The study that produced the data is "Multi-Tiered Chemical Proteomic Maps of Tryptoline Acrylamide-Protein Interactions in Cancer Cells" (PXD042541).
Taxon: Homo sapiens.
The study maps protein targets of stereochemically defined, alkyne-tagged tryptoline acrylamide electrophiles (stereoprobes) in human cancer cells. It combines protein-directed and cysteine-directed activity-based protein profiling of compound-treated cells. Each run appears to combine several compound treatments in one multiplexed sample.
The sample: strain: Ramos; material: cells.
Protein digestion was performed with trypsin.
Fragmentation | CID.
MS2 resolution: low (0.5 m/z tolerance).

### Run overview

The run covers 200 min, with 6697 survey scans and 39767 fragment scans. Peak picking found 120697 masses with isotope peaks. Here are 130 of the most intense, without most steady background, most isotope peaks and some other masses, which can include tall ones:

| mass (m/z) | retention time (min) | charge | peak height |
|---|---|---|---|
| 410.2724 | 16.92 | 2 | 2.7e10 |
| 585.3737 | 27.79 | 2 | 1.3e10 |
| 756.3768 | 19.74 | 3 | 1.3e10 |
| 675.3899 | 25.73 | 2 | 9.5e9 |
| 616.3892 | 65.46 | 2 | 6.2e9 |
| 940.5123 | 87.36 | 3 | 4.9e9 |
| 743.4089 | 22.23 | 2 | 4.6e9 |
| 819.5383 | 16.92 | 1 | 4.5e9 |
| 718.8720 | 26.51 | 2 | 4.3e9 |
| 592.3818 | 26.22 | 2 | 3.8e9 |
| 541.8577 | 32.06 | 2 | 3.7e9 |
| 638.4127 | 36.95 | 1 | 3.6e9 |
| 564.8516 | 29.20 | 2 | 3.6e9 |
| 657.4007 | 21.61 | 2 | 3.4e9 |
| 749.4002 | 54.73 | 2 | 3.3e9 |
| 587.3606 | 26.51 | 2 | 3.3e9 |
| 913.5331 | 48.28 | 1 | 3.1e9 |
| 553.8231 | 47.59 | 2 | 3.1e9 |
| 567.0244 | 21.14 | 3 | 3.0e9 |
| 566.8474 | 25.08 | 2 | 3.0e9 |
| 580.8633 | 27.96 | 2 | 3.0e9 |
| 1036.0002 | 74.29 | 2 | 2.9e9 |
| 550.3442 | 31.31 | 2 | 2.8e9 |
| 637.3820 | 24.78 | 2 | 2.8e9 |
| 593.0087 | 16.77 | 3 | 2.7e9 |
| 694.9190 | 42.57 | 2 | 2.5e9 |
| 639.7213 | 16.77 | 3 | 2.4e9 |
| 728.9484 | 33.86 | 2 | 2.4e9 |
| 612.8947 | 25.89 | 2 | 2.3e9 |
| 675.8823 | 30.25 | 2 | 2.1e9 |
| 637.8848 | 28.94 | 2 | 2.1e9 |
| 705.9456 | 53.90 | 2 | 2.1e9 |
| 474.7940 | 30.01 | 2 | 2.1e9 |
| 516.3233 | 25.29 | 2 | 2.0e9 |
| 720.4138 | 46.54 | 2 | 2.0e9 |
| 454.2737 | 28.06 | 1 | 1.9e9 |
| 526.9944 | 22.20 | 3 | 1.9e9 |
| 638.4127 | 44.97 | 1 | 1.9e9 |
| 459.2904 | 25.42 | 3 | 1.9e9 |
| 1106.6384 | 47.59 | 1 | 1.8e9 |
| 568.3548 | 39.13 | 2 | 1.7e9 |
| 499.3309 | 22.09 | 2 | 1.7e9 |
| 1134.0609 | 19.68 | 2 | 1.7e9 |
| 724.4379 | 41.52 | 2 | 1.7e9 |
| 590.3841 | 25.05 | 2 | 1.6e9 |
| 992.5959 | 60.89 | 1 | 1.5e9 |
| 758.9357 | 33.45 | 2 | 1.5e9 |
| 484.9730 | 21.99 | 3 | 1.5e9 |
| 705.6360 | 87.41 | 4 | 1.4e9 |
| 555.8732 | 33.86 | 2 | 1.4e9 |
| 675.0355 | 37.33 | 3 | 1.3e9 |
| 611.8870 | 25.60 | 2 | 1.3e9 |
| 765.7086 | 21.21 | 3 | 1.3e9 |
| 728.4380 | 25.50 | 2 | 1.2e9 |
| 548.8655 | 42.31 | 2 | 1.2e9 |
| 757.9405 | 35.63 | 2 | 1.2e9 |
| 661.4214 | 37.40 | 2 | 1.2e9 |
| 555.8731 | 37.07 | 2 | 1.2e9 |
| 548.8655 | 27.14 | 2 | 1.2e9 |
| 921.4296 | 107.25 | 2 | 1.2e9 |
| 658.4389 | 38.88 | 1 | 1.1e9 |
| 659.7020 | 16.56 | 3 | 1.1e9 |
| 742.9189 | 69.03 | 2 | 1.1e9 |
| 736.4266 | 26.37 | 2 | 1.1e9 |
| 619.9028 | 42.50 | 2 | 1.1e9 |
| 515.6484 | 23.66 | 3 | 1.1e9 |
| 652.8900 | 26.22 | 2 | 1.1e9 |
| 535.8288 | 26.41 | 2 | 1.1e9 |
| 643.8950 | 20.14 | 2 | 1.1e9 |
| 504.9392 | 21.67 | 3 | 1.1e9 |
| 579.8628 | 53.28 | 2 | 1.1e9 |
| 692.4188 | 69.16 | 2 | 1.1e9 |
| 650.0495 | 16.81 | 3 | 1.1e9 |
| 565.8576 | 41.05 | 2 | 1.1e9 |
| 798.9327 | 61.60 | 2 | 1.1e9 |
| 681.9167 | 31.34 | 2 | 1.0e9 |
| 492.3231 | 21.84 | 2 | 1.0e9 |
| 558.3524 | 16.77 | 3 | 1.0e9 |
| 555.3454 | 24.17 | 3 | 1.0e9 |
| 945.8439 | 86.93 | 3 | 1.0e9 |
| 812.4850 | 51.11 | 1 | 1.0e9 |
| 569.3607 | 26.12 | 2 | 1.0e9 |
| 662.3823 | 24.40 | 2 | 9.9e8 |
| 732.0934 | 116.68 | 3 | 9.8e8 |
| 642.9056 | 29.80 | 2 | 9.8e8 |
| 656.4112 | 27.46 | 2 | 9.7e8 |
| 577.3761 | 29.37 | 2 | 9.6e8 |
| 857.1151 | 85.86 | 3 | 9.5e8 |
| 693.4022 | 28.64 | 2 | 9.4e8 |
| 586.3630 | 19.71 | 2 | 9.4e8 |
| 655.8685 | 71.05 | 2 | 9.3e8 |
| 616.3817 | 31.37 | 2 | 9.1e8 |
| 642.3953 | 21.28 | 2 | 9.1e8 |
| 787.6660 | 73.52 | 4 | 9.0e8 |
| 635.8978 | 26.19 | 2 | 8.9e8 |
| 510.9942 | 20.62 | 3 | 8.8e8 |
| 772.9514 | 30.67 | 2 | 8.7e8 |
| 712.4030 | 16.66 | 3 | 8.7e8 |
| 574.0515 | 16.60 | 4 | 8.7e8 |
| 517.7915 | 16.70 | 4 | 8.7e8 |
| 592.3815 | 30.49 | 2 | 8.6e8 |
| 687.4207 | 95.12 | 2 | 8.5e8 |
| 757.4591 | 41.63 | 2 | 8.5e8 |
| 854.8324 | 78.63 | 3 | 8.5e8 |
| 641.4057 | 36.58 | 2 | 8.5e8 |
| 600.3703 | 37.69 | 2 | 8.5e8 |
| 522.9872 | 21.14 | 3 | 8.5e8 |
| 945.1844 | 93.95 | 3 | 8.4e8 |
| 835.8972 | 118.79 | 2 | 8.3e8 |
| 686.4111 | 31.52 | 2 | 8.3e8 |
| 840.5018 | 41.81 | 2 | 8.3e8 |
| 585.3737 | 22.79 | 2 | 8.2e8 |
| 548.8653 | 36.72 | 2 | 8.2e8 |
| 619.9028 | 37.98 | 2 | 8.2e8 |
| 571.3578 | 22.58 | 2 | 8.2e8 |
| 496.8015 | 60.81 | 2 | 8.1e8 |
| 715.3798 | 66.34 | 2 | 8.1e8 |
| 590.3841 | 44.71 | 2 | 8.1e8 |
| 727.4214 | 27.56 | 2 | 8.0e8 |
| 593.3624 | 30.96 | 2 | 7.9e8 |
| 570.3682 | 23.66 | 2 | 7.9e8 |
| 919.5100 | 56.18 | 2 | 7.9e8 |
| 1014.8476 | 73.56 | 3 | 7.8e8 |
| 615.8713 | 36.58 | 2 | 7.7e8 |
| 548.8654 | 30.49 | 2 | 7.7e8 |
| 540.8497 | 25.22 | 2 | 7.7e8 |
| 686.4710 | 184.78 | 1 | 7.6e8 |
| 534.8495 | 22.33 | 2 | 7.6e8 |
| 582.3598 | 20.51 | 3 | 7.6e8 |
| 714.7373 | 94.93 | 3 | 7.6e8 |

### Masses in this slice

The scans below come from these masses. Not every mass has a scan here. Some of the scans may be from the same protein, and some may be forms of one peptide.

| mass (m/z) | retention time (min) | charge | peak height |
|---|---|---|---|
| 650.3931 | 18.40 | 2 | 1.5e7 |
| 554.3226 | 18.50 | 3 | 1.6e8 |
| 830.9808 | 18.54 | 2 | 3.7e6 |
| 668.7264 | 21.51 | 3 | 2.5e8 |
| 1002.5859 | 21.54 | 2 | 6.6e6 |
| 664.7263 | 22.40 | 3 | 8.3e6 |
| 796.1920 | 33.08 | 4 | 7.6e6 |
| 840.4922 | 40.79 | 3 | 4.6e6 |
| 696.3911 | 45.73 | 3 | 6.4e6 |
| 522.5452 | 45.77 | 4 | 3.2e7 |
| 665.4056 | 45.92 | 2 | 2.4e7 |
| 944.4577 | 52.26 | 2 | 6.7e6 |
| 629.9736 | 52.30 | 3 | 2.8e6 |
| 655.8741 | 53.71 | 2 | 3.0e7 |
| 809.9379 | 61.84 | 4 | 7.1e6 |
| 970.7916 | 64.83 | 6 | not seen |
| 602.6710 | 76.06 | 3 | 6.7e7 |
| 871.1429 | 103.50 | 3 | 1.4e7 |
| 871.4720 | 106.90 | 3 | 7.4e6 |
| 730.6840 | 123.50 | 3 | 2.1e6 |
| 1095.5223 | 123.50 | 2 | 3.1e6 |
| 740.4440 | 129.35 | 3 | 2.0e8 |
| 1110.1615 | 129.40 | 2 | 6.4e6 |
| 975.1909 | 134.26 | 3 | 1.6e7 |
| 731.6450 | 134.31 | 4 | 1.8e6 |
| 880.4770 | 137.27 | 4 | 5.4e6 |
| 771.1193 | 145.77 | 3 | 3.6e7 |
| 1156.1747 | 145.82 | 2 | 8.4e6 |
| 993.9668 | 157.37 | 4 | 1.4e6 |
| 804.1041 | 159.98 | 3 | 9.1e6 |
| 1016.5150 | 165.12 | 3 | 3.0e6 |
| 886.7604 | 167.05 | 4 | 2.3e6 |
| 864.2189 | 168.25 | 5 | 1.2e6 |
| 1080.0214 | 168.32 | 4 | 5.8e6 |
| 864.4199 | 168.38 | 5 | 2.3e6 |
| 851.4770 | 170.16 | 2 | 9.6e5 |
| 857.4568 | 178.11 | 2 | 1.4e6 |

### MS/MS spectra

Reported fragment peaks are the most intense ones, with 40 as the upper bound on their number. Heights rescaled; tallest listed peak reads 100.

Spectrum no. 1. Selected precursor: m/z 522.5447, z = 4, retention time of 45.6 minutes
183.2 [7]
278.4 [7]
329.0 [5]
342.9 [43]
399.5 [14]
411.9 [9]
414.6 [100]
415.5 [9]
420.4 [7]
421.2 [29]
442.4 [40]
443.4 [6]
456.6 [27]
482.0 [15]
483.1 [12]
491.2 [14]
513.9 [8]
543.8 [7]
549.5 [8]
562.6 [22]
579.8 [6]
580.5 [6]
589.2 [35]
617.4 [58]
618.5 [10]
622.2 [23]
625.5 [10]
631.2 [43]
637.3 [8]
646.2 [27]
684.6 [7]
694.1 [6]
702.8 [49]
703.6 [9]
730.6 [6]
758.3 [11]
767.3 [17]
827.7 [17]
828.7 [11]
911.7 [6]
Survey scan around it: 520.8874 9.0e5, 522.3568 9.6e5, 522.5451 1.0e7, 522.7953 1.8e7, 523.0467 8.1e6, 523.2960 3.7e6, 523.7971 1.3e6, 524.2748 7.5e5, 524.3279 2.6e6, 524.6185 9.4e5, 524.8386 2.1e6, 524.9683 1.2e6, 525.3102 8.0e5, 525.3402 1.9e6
Fragment annotation:
- b2++, 278.4
- b3++, 342.9
- b4++, 399.5
- y7++, 414.6
- b8+++, 421.2
- b1, 442.4
- b1 iso1, 443.4
- b5++, 456.6
- b10+++, 491.2
- y14+++, 549.5
- b7++, 562.6
- y10++, 589.2
- y5, 617.4
- y5 iso1, 618.5
- b8-H2O++, 622.2
- b8++, 631.2
- y11++, 646.2
- b3, 684.6
- y12++, 702.8
- y6, 730.6
- y13++, 767.3
- y7, 827.7
- y7 iso1, 828.7
- b5, 911.7
Peptide: (+304.21)-HLEINPDHPIVETLR [secure]
From: Heat shock protein HSP 90-beta (HSP90AB1, P08238)

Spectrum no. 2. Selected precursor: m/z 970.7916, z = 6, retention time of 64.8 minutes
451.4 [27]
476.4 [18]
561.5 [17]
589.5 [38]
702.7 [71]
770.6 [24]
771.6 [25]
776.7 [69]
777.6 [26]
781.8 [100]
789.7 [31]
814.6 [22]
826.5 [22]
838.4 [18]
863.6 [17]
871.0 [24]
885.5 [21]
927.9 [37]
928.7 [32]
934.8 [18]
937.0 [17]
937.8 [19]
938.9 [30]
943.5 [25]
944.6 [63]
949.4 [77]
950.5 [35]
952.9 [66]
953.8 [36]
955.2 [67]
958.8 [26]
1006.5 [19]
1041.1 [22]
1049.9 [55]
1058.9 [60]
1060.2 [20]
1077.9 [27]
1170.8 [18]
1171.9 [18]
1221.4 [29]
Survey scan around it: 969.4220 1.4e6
Fragment annotation: no ion series assigned
Peptide: no confident match

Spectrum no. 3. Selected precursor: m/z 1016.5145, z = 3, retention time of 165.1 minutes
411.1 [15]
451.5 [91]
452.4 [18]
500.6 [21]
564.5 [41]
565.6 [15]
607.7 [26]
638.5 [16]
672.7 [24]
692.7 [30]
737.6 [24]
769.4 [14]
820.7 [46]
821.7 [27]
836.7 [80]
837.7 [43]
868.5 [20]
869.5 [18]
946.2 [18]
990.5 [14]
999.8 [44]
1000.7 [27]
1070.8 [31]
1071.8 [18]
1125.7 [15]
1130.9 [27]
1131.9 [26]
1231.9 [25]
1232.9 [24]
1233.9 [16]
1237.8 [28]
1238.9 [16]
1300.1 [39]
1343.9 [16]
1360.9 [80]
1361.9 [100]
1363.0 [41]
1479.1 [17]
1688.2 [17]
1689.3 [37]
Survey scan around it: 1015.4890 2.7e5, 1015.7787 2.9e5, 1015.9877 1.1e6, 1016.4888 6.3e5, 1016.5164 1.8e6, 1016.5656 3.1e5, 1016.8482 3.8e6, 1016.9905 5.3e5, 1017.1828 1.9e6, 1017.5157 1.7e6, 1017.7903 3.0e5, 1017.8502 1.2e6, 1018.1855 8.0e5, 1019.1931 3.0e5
Fragment annotation:
- y4++, 411.1
- y1, 451.5
- y1 iso1, 452.4
- b6++, 500.6
- y2, 564.5
- y2 iso1, 565.6
- b3, 638.5
- y3, 692.7
- b4, 737.6
- y4, 820.7
- y4 iso1, 821.7
- b5, 836.7
- b5 iso1, 837.7
- b6, 999.8
- b6 iso1, 1000.7
- y6, 1070.8
- y6 iso1, 1071.8
- b7, 1130.9
- b8, 1231.9
- y19++, 1343.9
- b9, 1360.9
Peptide: (+304.21)-GFEVVYMTEPIDEYC(+47.98)VQQLK(+304.21) [probable]
From: Heat shock protein HSP 90-beta (HSP90AB1, P08238) (or a close relative)

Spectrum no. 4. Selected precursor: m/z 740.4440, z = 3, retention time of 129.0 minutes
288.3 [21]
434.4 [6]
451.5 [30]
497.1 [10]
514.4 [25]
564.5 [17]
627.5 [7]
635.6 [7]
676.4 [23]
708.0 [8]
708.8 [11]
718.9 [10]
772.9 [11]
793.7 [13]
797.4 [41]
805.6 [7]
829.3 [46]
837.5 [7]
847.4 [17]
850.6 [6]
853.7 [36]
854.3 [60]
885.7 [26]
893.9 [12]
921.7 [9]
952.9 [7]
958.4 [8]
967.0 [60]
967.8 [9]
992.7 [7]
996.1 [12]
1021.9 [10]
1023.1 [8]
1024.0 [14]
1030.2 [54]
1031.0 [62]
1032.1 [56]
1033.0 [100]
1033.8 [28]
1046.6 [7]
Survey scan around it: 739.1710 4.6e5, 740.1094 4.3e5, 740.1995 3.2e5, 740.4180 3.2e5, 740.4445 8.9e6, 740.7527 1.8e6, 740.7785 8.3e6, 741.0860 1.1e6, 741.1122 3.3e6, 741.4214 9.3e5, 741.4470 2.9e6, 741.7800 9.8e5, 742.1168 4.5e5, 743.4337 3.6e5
Fragment annotation:
- y2, 288.3
- b1, 434.4
- y4, 514.4
- y5, 627.5
- b3, 676.4
- y9++, 708.0
- y10++, 772.9
- b8++, 797.4
- b4, 805.6
- y11++, 837.5
- b9++, 853.7
- y12++, 893.9
- b11++, 967.0
Peptide: (+304.21)-EIEELK(+304.21)ELLPEIR [secure]
From: Nuclear autoantigenic sperm protein (NASP, P49321)

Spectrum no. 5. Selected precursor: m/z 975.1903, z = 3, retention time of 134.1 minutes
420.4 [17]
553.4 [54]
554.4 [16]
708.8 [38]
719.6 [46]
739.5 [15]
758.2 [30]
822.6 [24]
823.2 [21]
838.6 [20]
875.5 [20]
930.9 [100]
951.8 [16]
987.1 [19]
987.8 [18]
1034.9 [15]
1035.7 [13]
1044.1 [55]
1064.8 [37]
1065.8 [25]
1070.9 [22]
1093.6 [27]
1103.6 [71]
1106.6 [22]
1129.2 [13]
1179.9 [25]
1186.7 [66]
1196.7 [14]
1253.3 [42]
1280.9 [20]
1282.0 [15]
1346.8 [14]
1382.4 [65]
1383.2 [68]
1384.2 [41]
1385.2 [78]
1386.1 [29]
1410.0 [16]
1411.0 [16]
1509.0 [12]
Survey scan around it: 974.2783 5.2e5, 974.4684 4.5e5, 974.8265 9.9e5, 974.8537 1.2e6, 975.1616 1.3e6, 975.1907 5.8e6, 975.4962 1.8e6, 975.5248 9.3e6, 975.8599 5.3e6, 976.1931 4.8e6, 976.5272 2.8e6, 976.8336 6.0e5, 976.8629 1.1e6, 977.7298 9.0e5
Fragment annotation:
- b1, 420.4
- y5, 553.4
- y5 iso1, 554.4
- b7++, 708.8
- b4, 719.6
- y7, 739.5
- b8++, 758.2
- b9++, 822.6
- y8, 838.6
- b11++, 930.9
- y9, 951.8
- b12++, 987.1
- b13-H2O++, 1034.9
- b13++, 1044.1
- y10, 1064.8
- y10 iso1, 1065.8
- y11, 1179.9
- y12, 1280.9
- y12 iso1, 1282.0
- b19++, 1346.8
- y13, 1410.0
- y13 iso1, 1411.0
- y14, 1509.0
Peptide: (+304.21)-DIADTYK(+304.21)VETDIIVADFSSGR [secure]
From: Inactive hydroxysteroid dehydrogenase-like protein 1 (HSDL1, Q3SXM5)

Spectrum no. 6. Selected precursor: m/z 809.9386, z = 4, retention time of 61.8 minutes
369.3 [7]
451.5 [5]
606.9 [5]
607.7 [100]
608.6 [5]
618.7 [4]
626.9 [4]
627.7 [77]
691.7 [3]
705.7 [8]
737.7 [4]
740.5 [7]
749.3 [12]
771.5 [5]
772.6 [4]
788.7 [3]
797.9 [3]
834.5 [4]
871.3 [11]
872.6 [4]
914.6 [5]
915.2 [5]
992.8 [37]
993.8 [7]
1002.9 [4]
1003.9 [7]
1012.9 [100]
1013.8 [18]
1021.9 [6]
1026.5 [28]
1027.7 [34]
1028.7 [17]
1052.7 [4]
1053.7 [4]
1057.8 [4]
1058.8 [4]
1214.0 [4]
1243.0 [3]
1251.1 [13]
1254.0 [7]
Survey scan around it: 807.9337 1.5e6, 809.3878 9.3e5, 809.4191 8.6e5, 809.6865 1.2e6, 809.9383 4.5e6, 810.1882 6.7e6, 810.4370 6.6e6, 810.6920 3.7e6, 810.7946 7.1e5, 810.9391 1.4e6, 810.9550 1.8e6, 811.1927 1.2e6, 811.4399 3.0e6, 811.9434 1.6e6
Fragment annotation:
- y2, 607.7
- y2 iso1, 608.6
- y8++, 627.7
- b7++, 705.7
- b1, 737.7
- y10++ or b8++, 749.3
- y12++ or b10++, 871.3
- y13++, 914.6
- b12++, 992.8
- y15++, 1012.9
- b5, 1214.0
- y19++, 1251.1
- y8, 1254.0
Peptide: (+304.21)-K(+304.21)PTYDPVSEDQDPLSSDFK(+304.21)R [probable]
From: Activated CDC42 kinase 1 (TNK2, Q07912)

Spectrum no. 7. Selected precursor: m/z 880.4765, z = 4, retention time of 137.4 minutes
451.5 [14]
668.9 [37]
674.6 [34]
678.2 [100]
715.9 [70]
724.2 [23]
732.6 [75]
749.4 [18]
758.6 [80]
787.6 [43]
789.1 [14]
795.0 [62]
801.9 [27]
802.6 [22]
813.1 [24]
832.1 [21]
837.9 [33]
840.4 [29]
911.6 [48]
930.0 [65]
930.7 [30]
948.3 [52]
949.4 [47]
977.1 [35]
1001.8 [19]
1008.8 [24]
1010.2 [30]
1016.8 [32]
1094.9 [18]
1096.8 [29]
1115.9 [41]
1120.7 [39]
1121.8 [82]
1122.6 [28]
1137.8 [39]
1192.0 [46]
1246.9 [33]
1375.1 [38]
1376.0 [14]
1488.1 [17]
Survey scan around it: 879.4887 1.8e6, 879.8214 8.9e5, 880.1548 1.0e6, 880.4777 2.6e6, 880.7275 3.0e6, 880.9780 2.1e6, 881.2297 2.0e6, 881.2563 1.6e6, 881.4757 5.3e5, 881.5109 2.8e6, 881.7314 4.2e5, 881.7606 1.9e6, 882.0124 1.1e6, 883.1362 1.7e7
Fragment annotation:
- y6, 674.6
- b4, 732.6
- b14+++, 758.6
- y7, 787.6
- y14++, 813.1
- b16+++, 840.4
- b11++, 948.3
- y9, 1001.8
- b6, 1008.8
- b12++, 1016.8
- b23+++, 1096.8
- y10, 1115.9
- b7, 1137.8
- y18++, 1192.0
- y11, 1246.9
- y12, 1375.1
- y12 iso1, 1376.0
- y13, 1488.1
Peptide: (+304.21)-ALQDFEEPDK(+304.21)LHIQMNDVITVIEGR [secure]
From: Activated CDC42 kinase 1 (TNK2, Q07912)

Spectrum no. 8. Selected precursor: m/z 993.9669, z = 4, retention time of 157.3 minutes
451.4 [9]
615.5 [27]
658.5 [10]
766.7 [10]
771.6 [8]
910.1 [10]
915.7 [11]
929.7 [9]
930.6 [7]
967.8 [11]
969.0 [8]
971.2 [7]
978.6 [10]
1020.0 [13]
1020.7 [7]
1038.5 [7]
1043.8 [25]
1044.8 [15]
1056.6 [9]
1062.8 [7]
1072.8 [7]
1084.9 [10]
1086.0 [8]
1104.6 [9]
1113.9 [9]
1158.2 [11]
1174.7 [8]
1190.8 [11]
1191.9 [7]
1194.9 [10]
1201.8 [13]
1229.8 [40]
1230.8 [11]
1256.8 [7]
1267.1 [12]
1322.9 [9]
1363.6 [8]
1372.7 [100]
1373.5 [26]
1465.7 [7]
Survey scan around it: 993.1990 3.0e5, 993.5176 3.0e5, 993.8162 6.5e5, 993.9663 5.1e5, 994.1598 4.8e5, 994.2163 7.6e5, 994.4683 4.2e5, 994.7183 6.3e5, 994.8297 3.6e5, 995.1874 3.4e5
Fragment annotation: no ion series assigned
Peptide: none found

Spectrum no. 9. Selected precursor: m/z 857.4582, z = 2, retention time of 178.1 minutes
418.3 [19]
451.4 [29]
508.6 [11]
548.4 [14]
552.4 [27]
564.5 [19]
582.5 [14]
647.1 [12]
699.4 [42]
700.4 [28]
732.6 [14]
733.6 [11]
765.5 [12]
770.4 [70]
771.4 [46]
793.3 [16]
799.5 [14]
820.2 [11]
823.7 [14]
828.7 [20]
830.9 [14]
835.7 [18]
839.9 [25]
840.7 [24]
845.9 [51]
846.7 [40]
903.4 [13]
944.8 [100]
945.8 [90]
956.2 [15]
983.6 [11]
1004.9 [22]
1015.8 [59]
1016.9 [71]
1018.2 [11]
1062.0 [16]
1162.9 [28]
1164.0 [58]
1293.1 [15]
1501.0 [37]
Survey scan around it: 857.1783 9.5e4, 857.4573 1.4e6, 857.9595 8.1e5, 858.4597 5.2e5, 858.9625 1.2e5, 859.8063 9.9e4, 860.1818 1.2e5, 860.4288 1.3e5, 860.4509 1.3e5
Fragment annotation:
- b1, 418.3
- y5, 552.4
- y6, 699.4
- b5, 732.6
- y7, 770.4
- b6, 845.9
- b7, 944.8
- b8, 1015.8
- b9, 1162.9
Peptide: (+304.21)-LGGSLIVAFEGC(+47.98)PV [outside chance]
From: Destrin (DSTN, P60981), if the peptide is right

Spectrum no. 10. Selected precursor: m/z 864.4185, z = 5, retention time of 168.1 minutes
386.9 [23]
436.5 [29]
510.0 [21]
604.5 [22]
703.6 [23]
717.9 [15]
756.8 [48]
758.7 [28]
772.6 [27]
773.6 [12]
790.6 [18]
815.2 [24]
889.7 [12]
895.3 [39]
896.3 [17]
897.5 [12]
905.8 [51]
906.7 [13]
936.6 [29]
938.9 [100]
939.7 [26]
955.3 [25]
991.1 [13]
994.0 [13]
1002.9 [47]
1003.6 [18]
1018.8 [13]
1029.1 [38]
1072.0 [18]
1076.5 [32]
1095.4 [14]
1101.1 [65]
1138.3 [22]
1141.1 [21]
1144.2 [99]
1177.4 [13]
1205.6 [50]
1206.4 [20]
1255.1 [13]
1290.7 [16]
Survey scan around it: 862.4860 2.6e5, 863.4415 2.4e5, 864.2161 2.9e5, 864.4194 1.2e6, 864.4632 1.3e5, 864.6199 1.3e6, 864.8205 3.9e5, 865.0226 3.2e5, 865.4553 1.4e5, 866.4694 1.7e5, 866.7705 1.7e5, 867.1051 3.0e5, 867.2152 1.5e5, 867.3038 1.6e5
Fragment annotation:
- b7++, 510.0
- b3, 604.5
- b4, 703.6
- b5-H2O, 772.6
- b5-H2O iso1, 773.6
- b5, 790.6
- b6, 889.7
- y14++, 895.3
- y23+++, 936.6
- y15++, 938.9
- y24+++, 991.1
- y16++, 1002.9
- y25+++, 1029.1
- y26+++, 1072.0
- y17++, 1076.5
- y27+++, 1101.1
- y18++, 1141.1
- y28+++, 1144.2
- y19++, 1205.6
- y20++, 1255.1
- y21++, 1290.7
Peptide: (+304.21)-LGEVSVESENYVQAVEEFQSC(+57.02)LN(+0.98)LQEQYLEAHDR [outside chance] or (+304.21)-LGEVSVESENYVQAVEEFQSC(+57.02)LNLQEQ(+0.98)YLEAHDR [outside chance] or (+304.21)-LGEVSVESENYVQAVEEFQSC(+57.02)LNLQ(+0.98)EQYLEAHDR [outside chance]
These differ only in where the modification sits.
From: Nuclear autoantigenic sperm protein (NASP, P49321)

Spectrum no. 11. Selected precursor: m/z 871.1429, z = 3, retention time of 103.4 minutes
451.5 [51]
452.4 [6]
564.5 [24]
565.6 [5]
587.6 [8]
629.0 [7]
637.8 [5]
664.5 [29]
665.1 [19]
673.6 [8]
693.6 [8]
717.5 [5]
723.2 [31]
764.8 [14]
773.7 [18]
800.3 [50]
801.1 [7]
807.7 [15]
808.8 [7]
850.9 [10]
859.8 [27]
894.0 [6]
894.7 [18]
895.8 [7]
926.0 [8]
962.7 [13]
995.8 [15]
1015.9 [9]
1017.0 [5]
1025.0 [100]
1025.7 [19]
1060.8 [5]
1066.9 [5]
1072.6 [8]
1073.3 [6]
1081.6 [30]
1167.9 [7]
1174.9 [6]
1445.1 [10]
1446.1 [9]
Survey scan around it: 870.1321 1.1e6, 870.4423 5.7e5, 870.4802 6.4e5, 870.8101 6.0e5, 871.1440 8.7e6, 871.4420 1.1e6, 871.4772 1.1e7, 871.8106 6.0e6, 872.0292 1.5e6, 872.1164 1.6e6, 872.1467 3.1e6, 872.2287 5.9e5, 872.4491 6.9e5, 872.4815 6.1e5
Fragment annotation:
- y1, 451.5
- y1 iso1, 452.4
- y2, 564.5
- y2 iso1, 565.6
- b9-H2O++, 629.0
- b10-H2O++, 664.5
- b10++, 673.6
- y3, 693.6
- b11++, 723.2
- b12-H2O++, 764.8
- b12++, 773.7
- b13-H2O++, 800.3
- y4, 807.7
- y4 iso1, 808.8
- b14-H2O++, 850.9
- b14++, 859.8
- y5, 894.7
- y5 iso1, 895.8
- y6, 995.8
- b17-H2O++, 1015.9
- b17++, 1025.0
- b7, 1060.8
- y7, 1066.9
- y8, 1167.9
- b11, 1445.1
- b11 iso1, 1446.1
Peptide: (+304.21)-GEFTGTYITAVTATSNEIK(+304.21) [secure]
From: Avidin (AVD, P02701, Gallus gallus), a common contaminant

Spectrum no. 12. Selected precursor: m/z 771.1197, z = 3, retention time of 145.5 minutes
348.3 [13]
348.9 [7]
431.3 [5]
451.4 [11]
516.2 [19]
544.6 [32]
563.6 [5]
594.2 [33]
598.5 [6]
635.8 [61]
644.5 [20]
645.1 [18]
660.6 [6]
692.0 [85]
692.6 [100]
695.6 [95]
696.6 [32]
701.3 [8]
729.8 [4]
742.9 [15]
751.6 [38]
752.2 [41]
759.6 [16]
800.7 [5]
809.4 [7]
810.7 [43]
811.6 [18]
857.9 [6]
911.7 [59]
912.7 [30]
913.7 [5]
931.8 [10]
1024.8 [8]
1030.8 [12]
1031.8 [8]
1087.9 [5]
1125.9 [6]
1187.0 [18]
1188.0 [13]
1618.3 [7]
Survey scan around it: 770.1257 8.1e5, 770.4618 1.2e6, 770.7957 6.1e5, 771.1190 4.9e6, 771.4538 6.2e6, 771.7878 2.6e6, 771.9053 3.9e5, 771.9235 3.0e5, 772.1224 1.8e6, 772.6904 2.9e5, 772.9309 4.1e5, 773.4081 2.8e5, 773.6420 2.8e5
Fragment annotation:
- y3++, 348.3
- y1, 451.4
- b7++, 516.2
- b8++, 544.6
- y7++, 563.6
- b9++, 594.2
- y2, 598.5
- b10-H2O++, 635.8
- b10++, 644.5
- b3, 660.6
- b11-H2O++, 692.0
- y3, 695.6
- y3 iso1, 696.6
- b11++, 701.3
- b12-H2O++, 742.9
- b12++, 751.6
- b4, 759.6
- b13++, 809.4
- y4, 810.7
- y4 iso1, 811.6
- b14++, 857.9
- y5, 911.7
- y5 iso1, 912.7
- b6, 931.8
- y6, 1024.8
- b7, 1030.8
- b7 iso1, 1031.8
- b8, 1087.9
- y7, 1125.9
- b9, 1187.0
- b9 iso1, 1188.0
Peptide: (+304.21)-EILVGDVGVTITDPFK(+304.21) [secure]
From: Destrin (DSTN, P60981)

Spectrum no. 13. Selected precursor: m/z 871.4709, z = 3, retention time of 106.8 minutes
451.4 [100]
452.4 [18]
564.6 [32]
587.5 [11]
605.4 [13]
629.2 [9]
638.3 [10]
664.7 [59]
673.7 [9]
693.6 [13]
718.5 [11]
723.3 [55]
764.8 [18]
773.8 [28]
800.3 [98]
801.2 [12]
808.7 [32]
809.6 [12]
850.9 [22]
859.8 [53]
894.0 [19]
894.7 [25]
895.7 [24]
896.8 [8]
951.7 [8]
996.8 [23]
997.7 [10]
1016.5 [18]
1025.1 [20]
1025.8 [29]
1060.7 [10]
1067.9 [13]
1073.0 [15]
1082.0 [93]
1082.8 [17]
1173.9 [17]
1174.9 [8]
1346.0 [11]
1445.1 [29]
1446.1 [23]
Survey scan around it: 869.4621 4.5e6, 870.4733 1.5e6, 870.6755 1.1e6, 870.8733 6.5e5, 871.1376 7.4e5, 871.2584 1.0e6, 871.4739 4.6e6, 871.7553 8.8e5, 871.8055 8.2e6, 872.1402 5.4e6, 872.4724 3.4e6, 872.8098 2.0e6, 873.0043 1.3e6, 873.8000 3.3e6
Relative to scan 11, the neutral mass is about 0.98 Da heavier. Recurring here: that scan's b11, b11++, b12++, b14++, b17++, y1, y2 and y3.
Fragment annotation:
- y1, 451.4
- y1 iso1, 452.4
- y2, 564.6
- b8++, 587.5
- b9-H2O++, 629.2
- b9++, 638.3
- b10-H2O++, 664.7
- b10++, 673.7
- y3, 693.6
- b11++, 723.3
- b12-H2O++, 764.8
- b12++, 773.8
- b13-H2O++, 800.3
- y4, 808.7
- y4 iso1, 809.6
- b14-H2O++, 850.9
- b14++, 859.8
- b16-H2O++, 951.7
- y6, 996.8
- y6 iso1, 997.7
- b17-H2O++, 1016.5
- b17++, 1025.1
- b7, 1060.7
- y7, 1067.9
- b18-H2O++, 1073.0
- b18++, 1082.0
- b8, 1173.9
- b8 iso1, 1174.9
- b10, 1346.0
- b11, 1445.1
- b11 iso1, 1446.1
Peptide: (+304.21)-GEFTGTYITAVTATSN(+0.98)EIK(+304.21) [probable]
From: Avidin (AVD, P02701, Gallus gallus), a common contaminant

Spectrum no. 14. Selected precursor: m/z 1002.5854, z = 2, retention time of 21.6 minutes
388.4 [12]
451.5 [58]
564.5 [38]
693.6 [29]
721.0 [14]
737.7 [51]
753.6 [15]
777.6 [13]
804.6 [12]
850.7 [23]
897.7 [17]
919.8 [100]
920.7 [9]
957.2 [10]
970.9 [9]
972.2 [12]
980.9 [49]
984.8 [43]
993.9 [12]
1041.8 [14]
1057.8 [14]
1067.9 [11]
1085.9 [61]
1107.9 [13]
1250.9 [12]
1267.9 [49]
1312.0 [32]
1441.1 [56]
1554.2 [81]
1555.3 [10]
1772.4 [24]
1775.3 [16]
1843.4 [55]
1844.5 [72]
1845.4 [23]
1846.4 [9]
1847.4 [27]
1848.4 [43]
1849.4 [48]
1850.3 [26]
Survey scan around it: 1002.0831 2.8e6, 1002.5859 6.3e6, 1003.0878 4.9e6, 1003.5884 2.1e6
Fragment annotation:
- y1, 451.5
- y2, 564.5
- y3, 693.6
- b1, 737.7
- b8++, 777.6
- y4-H2O, 804.6
- b2, 897.7
- y5, 919.8
- y5 iso1, 920.7
- b3, 984.8
- parent-H2O++, 993.9
- a4, 1057.8
- b4-H2O, 1067.9
- b4, 1085.9
- y7, 1107.9
- y8-NH3, 1250.9
- y8, 1267.9
- b6, 1312.0
- b7, 1441.1
- b8, 1554.2
- b8 iso1, 1555.3
Peptide: (+304.21)-K(+304.21)C(+57.02)STPEEIK(+304.21) [secure]
From: Destrin (DSTN, P60981)

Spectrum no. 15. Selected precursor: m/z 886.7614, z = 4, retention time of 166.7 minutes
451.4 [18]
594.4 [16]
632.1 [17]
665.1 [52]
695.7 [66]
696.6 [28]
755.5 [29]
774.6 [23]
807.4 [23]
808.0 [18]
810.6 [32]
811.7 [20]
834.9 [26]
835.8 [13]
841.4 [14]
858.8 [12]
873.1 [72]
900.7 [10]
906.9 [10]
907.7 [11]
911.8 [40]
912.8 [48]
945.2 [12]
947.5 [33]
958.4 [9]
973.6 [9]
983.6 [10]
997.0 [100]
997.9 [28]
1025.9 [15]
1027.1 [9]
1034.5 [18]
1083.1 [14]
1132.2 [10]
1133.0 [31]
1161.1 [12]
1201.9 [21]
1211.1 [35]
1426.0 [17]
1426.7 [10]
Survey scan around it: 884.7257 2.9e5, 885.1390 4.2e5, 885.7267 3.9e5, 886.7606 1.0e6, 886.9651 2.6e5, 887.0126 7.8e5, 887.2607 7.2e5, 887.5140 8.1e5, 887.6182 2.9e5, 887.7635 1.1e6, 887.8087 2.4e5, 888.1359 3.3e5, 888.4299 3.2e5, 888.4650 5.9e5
Relative to scan 12, the neutral mass is about 1232.68 Da heavier. Shared peaks include scan 12's y1, y3, y4 and y5. Moved by the same mass, divided by the ion's charge: that scan's b7++ to 1132.2 (b15++ here), b8++ to 1161.1 (b16++ here).
Fragment annotation:
- y1, 451.4
- y3, 695.7
- y3 iso1, 696.6
- y4, 810.6
- y4 iso1, 811.7
- y5, 911.8
- b11++, 947.5
- b12++, 997.0
- b14++, 1083.1
- b15++, 1132.2
- b16++, 1161.1
Peptide: (+304.21)-C(+57.02)IIVEEGK(+304.21)EILVGDVGVTITDPFK(+304.21) [probable]
From: Destrin (DSTN, P60981)

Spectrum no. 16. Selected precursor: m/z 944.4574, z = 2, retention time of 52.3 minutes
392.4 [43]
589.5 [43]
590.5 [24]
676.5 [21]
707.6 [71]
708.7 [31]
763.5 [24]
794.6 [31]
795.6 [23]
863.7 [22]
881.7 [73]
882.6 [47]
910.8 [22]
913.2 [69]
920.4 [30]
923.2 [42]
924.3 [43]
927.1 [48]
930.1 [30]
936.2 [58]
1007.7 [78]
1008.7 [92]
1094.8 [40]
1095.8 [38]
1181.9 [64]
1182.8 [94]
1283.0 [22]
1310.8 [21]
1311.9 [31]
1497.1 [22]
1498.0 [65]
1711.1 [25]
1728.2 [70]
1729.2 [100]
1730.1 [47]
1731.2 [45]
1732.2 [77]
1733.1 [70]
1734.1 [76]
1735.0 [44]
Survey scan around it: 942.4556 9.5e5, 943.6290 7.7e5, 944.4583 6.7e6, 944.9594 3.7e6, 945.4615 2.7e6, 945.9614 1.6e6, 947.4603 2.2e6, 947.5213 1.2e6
Fragment annotation:
- b1, 392.4
- y5, 589.5
- y6, 676.5
- b3, 707.6
- b3 iso1, 708.7
- y7, 763.5
- b4, 794.6
- b5-H2O, 863.7
- b5, 881.7
- b5 iso1, 882.6
- y8, 910.8
- y9, 1007.7
- y10, 1094.8
- y11, 1181.9
- y12, 1310.8
Peptide: (+304.21)-SWESSPFSSPETSR [secure]
From: Mitochondrial fission regulator 2 (MTFR2, Q6P444)

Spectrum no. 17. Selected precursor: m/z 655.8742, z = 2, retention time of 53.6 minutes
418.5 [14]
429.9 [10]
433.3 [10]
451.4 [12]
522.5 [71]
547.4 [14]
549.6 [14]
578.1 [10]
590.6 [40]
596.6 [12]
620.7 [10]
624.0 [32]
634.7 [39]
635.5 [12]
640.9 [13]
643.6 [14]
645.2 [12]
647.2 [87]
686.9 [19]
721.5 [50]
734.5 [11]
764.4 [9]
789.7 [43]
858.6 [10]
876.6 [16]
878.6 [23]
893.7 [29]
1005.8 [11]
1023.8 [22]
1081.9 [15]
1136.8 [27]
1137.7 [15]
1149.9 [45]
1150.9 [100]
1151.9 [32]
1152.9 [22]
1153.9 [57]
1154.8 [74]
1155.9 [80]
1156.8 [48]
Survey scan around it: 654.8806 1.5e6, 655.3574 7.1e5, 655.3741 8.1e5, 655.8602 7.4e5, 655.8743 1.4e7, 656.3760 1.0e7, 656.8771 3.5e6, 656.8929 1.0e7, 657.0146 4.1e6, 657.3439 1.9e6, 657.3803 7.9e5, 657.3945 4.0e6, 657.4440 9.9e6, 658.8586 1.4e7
Fragment annotation:
- y3-NH3, 418.5
- b1, 433.3
- y4, 522.5
- b2, 547.4
- b3-NH3, 643.6
- parent-H2O++, 647.2
- y6, 764.4
- b4, 789.7
- b5-H2O, 858.6
- b5, 876.6
- y7, 878.6
- b6-H2O, 1005.8
- b6, 1023.8
- b7, 1136.8
- b7 iso1, 1137.7
Peptide: (+304.21)-QNLESFIR [probable] or (+304.21)-LGDGSFGVVR [outside chance]
The evidence is split between these peptides.
From: Terminal uridylyltransferase 7 (TUT7, Q5VYS8)

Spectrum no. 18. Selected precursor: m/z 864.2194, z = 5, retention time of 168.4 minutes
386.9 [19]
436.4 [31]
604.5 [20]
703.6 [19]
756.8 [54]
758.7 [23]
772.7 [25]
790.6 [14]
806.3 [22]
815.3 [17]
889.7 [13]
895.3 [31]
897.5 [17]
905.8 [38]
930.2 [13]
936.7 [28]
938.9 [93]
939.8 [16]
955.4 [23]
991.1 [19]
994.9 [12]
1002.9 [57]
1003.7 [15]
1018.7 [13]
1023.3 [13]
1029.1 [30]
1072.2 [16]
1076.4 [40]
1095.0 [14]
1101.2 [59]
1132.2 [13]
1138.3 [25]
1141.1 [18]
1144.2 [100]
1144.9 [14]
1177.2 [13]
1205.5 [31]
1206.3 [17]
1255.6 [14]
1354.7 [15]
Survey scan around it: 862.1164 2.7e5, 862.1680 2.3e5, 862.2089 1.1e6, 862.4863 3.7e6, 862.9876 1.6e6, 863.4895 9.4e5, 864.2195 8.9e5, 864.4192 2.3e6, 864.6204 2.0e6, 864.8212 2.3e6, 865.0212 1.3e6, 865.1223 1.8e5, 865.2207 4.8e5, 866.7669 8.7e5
Fragment annotation:
- b3, 604.5
- b4, 703.6
- y12++, 758.7
- b5, 790.6
- b6, 889.7
- y14++, 895.3
- y15++, 938.9
- y16++, 1002.9
- b7, 1018.7
- y17++, 1076.4
- y19++, 1205.5
Peptide: (+304.21)-LGEVSVESENYVQAVEEFQSC(+57.02)LNLQEQYLEAHDR [probable]
From: Nuclear autoantigenic sperm protein (NASP, P49321)

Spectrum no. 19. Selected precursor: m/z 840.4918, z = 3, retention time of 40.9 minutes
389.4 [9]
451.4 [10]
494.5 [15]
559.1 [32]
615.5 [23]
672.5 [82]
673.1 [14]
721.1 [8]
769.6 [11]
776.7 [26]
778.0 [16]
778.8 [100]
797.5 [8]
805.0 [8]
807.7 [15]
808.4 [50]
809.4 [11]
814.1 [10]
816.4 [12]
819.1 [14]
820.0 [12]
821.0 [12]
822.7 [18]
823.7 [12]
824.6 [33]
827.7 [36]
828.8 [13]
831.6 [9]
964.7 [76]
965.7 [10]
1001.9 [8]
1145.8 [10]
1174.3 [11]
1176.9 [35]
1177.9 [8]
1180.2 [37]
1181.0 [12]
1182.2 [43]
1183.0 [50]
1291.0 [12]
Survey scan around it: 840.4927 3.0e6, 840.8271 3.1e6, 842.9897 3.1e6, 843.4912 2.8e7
Relative to scan 1, the neutral mass is about 432.30 Da heavier. Shared peaks include that scan's y7. Shifted by that mass, divided by the ion's charge: that scan's b2++ to 494.5 (b3++ here), b3++ to 559.1 (b4++ here), b4++ to 615.5 (b5++ here), b5++ to 672.5 (b6++ here), b7++ to 778.8 (b8++ here).
Fragment annotation:
- y3, 389.4
- b3++, 494.5
- b4++, 559.1
- b5++, 615.5
- b6++, 672.5
- b7++, 721.1
- b8-H2O++, 769.6
- b8++, 778.8
- y7, 827.7
- y7 iso1, 828.8
- y8, 964.7
- y8 iso1, 965.7
- b12++, 1001.9
- y10, 1176.9
- y10 iso1, 1177.9
- y11, 1291.0
Peptide: (+304.21)-K(+304.21)HLEINPDHPIVETLR [secure]
From: Heat shock protein HSP 90-beta (HSP90AB1, P08238)

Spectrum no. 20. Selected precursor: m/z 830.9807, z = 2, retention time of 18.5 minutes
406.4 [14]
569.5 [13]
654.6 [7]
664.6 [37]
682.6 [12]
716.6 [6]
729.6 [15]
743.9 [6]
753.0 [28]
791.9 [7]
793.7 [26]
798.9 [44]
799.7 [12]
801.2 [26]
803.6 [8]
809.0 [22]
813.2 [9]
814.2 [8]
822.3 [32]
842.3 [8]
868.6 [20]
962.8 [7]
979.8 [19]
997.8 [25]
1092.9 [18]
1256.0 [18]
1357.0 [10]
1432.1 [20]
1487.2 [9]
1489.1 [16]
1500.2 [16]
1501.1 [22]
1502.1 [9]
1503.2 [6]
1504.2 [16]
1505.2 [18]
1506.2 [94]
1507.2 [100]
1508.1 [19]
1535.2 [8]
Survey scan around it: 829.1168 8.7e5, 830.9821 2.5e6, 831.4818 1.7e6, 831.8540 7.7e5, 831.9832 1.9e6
Fragment annotation:
- b1, 406.4
- b2, 569.5
- a3, 654.6
- y3, 664.6
- b3, 682.6
- y4, 793.7
- parent-H2O++, 822.3
- b5, 868.6
- y6-NH3, 962.8
- y6, 979.8
- b6, 997.8
- y7, 1092.9
- y8, 1256.0
Peptide: (+304.21)-TYLGEEGK(+304.21)R [secure]
From: N-terminal Xaa-Pro-Lys N-methyltransferase 1 (NTMT1, Q9BV86)

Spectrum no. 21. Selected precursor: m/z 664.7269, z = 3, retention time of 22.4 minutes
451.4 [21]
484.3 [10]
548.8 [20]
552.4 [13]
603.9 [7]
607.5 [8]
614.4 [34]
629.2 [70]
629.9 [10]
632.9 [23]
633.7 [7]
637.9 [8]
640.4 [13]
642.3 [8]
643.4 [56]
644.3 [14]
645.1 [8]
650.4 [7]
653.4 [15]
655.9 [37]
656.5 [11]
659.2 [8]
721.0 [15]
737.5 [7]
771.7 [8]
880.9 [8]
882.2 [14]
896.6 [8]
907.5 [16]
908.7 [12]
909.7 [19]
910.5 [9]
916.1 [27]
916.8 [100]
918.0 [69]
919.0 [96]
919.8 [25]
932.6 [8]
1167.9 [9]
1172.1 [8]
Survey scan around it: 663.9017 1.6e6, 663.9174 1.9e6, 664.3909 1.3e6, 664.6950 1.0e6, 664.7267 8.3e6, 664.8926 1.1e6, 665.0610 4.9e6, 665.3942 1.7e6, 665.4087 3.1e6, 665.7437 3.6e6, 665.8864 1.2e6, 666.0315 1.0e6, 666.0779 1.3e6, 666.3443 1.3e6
Fragment annotation:
- y1, 451.4
- b3++, 484.3
- b4++, 548.8
- y2, 552.4
- b5++, 614.4
- b7++, 721.0
- b8++, 771.7
- y5, 896.6
Peptide: (+304.21)-TK(+304.21)EEMVNTK(+304.21) [favoured]
From: Mitochondrial fission regulator 2 (MTFR2, Q6P444), if the peptide is right

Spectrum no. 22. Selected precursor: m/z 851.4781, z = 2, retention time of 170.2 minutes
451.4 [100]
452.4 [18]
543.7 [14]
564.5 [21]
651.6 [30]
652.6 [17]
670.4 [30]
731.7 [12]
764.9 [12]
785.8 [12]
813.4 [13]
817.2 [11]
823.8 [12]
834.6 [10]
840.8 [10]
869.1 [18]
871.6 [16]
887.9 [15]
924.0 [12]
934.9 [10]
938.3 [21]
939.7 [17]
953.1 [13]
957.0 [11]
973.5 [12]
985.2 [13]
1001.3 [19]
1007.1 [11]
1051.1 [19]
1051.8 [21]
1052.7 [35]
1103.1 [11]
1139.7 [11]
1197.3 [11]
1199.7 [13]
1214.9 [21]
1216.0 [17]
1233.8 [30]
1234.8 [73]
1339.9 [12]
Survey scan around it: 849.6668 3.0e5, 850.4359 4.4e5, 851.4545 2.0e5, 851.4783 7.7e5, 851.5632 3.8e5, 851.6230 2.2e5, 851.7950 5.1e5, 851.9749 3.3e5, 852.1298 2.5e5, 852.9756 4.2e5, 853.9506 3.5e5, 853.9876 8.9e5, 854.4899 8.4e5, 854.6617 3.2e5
Fragment annotation: no ion series assigned
Peptide: no reliable match

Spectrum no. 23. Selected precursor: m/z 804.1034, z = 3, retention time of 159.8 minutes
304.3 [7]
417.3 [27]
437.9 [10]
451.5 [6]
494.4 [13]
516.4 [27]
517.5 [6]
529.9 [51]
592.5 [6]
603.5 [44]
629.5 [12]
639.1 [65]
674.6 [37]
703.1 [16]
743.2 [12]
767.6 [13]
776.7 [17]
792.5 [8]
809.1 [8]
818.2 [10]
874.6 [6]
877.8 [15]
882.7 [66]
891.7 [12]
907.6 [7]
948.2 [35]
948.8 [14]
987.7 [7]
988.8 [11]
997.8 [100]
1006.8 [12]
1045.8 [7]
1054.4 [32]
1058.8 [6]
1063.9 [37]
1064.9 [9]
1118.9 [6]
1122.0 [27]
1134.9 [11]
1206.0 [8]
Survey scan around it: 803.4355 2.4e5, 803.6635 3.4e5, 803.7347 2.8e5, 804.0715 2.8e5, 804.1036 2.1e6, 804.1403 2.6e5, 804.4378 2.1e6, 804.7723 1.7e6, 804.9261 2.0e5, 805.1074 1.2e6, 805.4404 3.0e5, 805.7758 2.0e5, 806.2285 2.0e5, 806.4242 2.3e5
Fragment annotation:
- y2, 304.3
- y3, 417.3
- y4, 516.4
- y4 iso1, 517.5
- b3, 592.5
- y11++, 603.5
- y5, 629.5
- b10++, 639.1
- b11++, 674.6
- b12++, 703.1
- b13++, 767.6
- y6, 776.7
- b14-H2O++, 809.1
- b14++, 818.2
- b6, 874.6
- y7, 877.8
- b15-H2O++, 882.7
- b15++, 891.7
- b16++, 948.2
- b7, 987.7
- y8-H2O or b17-H2O++, 988.8
- b17++, 997.8
- y8, 1006.8
- b18++, 1054.4
- b8, 1058.8
- y9, 1063.9
- y9 iso1, 1064.9
- b19++, 1118.9
- y10, 1134.9
Peptide: (+304.21)-SAEPNALAFAAGETFLVLER [secure]
From: NCK-interacting protein with SH3 domain (NCKIPSD, Q9NZQ3)

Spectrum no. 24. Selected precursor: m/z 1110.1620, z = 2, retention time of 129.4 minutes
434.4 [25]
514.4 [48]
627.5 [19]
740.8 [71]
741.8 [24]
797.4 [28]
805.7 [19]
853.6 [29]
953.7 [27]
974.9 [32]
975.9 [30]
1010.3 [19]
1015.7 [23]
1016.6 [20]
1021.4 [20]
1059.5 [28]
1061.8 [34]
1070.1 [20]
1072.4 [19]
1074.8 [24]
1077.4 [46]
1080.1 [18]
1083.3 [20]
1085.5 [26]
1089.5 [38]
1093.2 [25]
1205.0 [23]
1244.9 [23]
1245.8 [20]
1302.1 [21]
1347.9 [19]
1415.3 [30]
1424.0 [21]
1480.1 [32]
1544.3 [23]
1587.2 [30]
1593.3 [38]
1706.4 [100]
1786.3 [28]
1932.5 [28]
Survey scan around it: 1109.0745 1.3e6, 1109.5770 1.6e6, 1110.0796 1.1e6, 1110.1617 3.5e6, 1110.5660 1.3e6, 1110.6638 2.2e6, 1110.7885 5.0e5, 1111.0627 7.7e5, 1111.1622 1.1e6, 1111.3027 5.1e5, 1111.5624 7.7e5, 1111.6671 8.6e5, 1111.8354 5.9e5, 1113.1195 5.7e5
The same neutral mass as scan 4, in a different charge state and at about the same time. The peaks in common include scan 4's b1, b4, b8++, y4 and y5.
Fragment annotation:
- b1, 434.4
- y4, 514.4
- y5, 627.5
- y6, 740.8
- y6 iso1, 741.8
- b8++, 797.4
- b4, 805.7
- y8, 1302.1
- y9, 1415.3
- b7, 1480.1
- y10, 1544.3
- b8, 1593.3
- b9, 1706.4
- y12, 1786.3
- b11, 1932.5
Peptide: (+304.21)-EIEELK(+304.21)ELLPEIR [secure]
From: Nuclear autoantigenic sperm protein (NASP, P49321)

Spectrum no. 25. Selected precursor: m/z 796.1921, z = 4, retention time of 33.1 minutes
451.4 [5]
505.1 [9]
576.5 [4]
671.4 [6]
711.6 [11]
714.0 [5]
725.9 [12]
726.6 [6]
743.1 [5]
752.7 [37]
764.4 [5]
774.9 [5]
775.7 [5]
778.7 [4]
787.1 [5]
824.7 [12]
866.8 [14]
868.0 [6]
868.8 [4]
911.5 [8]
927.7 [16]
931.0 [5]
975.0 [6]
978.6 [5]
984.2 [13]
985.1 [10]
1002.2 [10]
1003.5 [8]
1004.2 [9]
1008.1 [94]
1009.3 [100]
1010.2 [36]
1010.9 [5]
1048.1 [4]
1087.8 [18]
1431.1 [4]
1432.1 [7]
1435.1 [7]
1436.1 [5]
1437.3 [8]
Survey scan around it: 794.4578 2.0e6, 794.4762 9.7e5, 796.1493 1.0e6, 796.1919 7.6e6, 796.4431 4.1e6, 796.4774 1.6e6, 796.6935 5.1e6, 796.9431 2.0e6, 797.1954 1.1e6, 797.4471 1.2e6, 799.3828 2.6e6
Fragment annotation:
- y1, 451.4
- b4++, 505.1
- b3, 576.5
- y3, 711.6
- b12+++, 752.7
- b14+++, 824.7
- y9++, 866.8
- y5, 927.7
- y16+++, 931.0
- y11++, 975.0
- y13++ or b5-H2O, 1087.8
Peptide: (+304.21)-SLAK(+304.21)PETDK(+304.21)EQDSEMEK(+304.21) [secure]
From: Nuclear autoantigenic sperm protein (NASP, P49321)

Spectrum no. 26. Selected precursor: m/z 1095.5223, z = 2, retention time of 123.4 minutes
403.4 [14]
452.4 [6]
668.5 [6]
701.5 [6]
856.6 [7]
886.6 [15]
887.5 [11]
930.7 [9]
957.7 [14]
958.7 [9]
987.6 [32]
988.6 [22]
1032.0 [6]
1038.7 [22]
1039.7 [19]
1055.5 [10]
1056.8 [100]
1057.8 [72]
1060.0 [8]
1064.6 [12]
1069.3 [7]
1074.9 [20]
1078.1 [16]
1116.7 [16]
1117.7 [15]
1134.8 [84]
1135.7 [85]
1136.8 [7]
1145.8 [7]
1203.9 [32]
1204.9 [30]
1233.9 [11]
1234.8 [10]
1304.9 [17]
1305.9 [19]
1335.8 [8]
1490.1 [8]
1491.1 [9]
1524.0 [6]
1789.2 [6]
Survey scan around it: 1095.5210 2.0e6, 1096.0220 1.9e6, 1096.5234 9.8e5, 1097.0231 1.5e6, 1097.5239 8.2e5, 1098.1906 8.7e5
Fragment annotation:
- y3, 403.4
- b1, 452.4
- y5, 701.5
- b5, 856.6
- y7, 886.6
- y7 iso1, 887.5
- b6, 957.7
- b6 iso1, 958.7
- y8, 987.6
- y8 iso1, 988.6
- b7-H2O, 1038.7
- b7-H2O iso1, 1039.7
- b7, 1056.8
- b7 iso1, 1057.8
- y9-H2O, 1116.7
- y9, 1134.8
- b8, 1203.9
- b8 iso1, 1204.9
- y10, 1233.9
- y10 iso1, 1234.8
- b9, 1304.9
- b11, 1490.1
- b11 iso1, 1491.1
Peptide: (+304.21)-FSESTTVFTGQC(+47.98)FIDR [probable]
From: Avidin (AVD, P02701, Gallus gallus), a common contaminant

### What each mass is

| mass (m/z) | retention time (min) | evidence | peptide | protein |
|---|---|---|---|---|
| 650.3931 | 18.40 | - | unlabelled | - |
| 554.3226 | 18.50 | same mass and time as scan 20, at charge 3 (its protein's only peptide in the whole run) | (+304.21)-TYLGEEGK(+304.21)R | NTMT1 (rests on one peptide) |
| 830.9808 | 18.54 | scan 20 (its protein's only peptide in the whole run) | (+304.21)-TYLGEEGK(+304.21)R | NTMT1 (rests on one peptide) |
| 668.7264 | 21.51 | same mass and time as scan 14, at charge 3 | (+304.21)-K(+304.21)C(+57.02)STPEEIK(+304.21) | DSTN |
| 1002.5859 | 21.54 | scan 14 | (+304.21)-K(+304.21)C(+57.02)STPEEIK(+304.21) | DSTN |
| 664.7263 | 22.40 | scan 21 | (+304.21)-TK(+304.21)EEMVNTK(+304.21) (uncertain) | MTFR2, if the peptide is right |
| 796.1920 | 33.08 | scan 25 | (+304.21)-SLAK(+304.21)PETDK(+304.21)EQDSEMEK(+304.21) | NASP |
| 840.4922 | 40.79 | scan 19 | (+304.21)-K(+304.21)HLEINPDHPIVETLR | HSP90AB1 |
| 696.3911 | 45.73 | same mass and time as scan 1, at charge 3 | (+304.21)-HLEINPDHPIVETLR | HSP90AB1 |
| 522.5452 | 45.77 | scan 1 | (+304.21)-HLEINPDHPIVETLR | HSP90AB1 |
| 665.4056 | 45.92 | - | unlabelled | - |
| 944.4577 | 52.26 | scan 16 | (+304.21)-SWESSPFSSPETSR | MTFR2 |
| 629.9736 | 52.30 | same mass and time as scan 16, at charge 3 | (+304.21)-SWESSPFSSPETSR | MTFR2 |
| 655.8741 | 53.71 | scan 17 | (+304.21)-QNLESFIR | TUT7 |
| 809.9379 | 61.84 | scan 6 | (+304.21)-K(+304.21)PTYDPVSEDQDPLSSDFK(+304.21)R | TNK2 |
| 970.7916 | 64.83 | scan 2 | unlabelled | - |
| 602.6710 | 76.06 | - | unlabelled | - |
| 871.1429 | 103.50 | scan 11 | (+304.21)-GEFTGTYITAVTATSNEIK(+304.21) | AVD of Gallus gallus, a contaminant |
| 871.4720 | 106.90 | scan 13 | (+304.21)-GEFTGTYITAVTATSN(+0.98)EIK(+304.21) | AVD of Gallus gallus, a contaminant |
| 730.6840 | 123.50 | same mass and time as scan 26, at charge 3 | (+304.21)-FSESTTVFTGQC(+47.98)FIDR | AVD of Gallus gallus, a contaminant |
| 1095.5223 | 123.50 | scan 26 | (+304.21)-FSESTTVFTGQC(+47.98)FIDR | AVD of Gallus gallus, a contaminant |
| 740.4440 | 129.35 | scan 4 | (+304.21)-EIEELK(+304.21)ELLPEIR | NASP |
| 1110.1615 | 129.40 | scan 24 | (+304.21)-EIEELK(+304.21)ELLPEIR | NASP |
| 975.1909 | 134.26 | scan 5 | (+304.21)-DIADTYK(+304.21)VETDIIVADFSSGR | HSDL1 |
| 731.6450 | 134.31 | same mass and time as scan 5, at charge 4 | (+304.21)-DIADTYK(+304.21)VETDIIVADFSSGR | HSDL1 |
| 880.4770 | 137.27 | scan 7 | (+304.21)-ALQDFEEPDK(+304.21)LHIQMNDVITVIEGR | TNK2 |
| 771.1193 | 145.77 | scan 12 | (+304.21)-EILVGDVGVTITDPFK(+304.21) | DSTN |
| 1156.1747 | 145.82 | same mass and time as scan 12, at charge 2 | (+304.21)-EILVGDVGVTITDPFK(+304.21) | DSTN |
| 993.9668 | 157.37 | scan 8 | unlabelled | - |
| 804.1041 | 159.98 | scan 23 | (+304.21)-SAEPNALAFAAGETFLVLER | NCKIPSD |
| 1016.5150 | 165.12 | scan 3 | (+304.21)-GFEVVYMTEPIDEYC(+47.98)VQQLK(+304.21) | HSP90AB1 (or a close relative) |
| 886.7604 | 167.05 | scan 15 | (+304.21)-C(+57.02)IIVEEGK(+304.21)EILVGDVGVTITDPFK(+304.21) | DSTN |
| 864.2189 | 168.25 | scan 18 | (+304.21)-LGEVSVESENYVQAVEEFQSC(+57.02)LNLQEQYLEAHDR | NASP |
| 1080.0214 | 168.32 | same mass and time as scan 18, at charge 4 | (+304.21)-LGEVSVESENYVQAVEEFQSC(+57.02)LNLQEQYLEAHDR | NASP |
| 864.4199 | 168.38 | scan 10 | (+304.21)-LGEVSVESENYVQAVEEFQSC(+57.02)LN(+0.98)LQEQYLEAHDR (site uncertain) | NASP |
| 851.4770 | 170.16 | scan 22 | unlabelled | - |
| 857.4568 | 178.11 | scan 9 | (+304.21)-LGGSLIVAFEGC(+47.98)PV (only a guess) | DSTN, if the peptide is right |

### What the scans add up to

- Scans 1, 3 and 19: 3 peptides of Heat shock protein HSP 90-beta (HSP90AB1, P08238). These scans cover residues 507-526 and 624-639 of its 724 residues. 1 of the peptides could also come from a close relative.
- Scans 4, 10, 18, 24 and 25: 3 peptides of Nuclear autoantigenic sperm protein (NASP, P49321). These scans cover residues 164-180, 548-581 and 638-650 of its 788 residues.
- Scans 6 and 7: 2 peptides of Activated CDC42 kinase 1 (TNK2, Q07912). These scans cover residues 395-419 and 515-534 of its 1038 residues.
- Scans 11, 13 and 26: 2 peptides of Avidin (AVD, P02701, Gallus gallus), a common contaminant. These scans cover residues 51-69 and 96-111 of its 152 residues.
- Scans 12, 14 and 15: 3 peptides of Destrin (DSTN, P60981). These scans cover residues 22-30 and 46-69 of its 165 residues. Scan 9 may belong here too.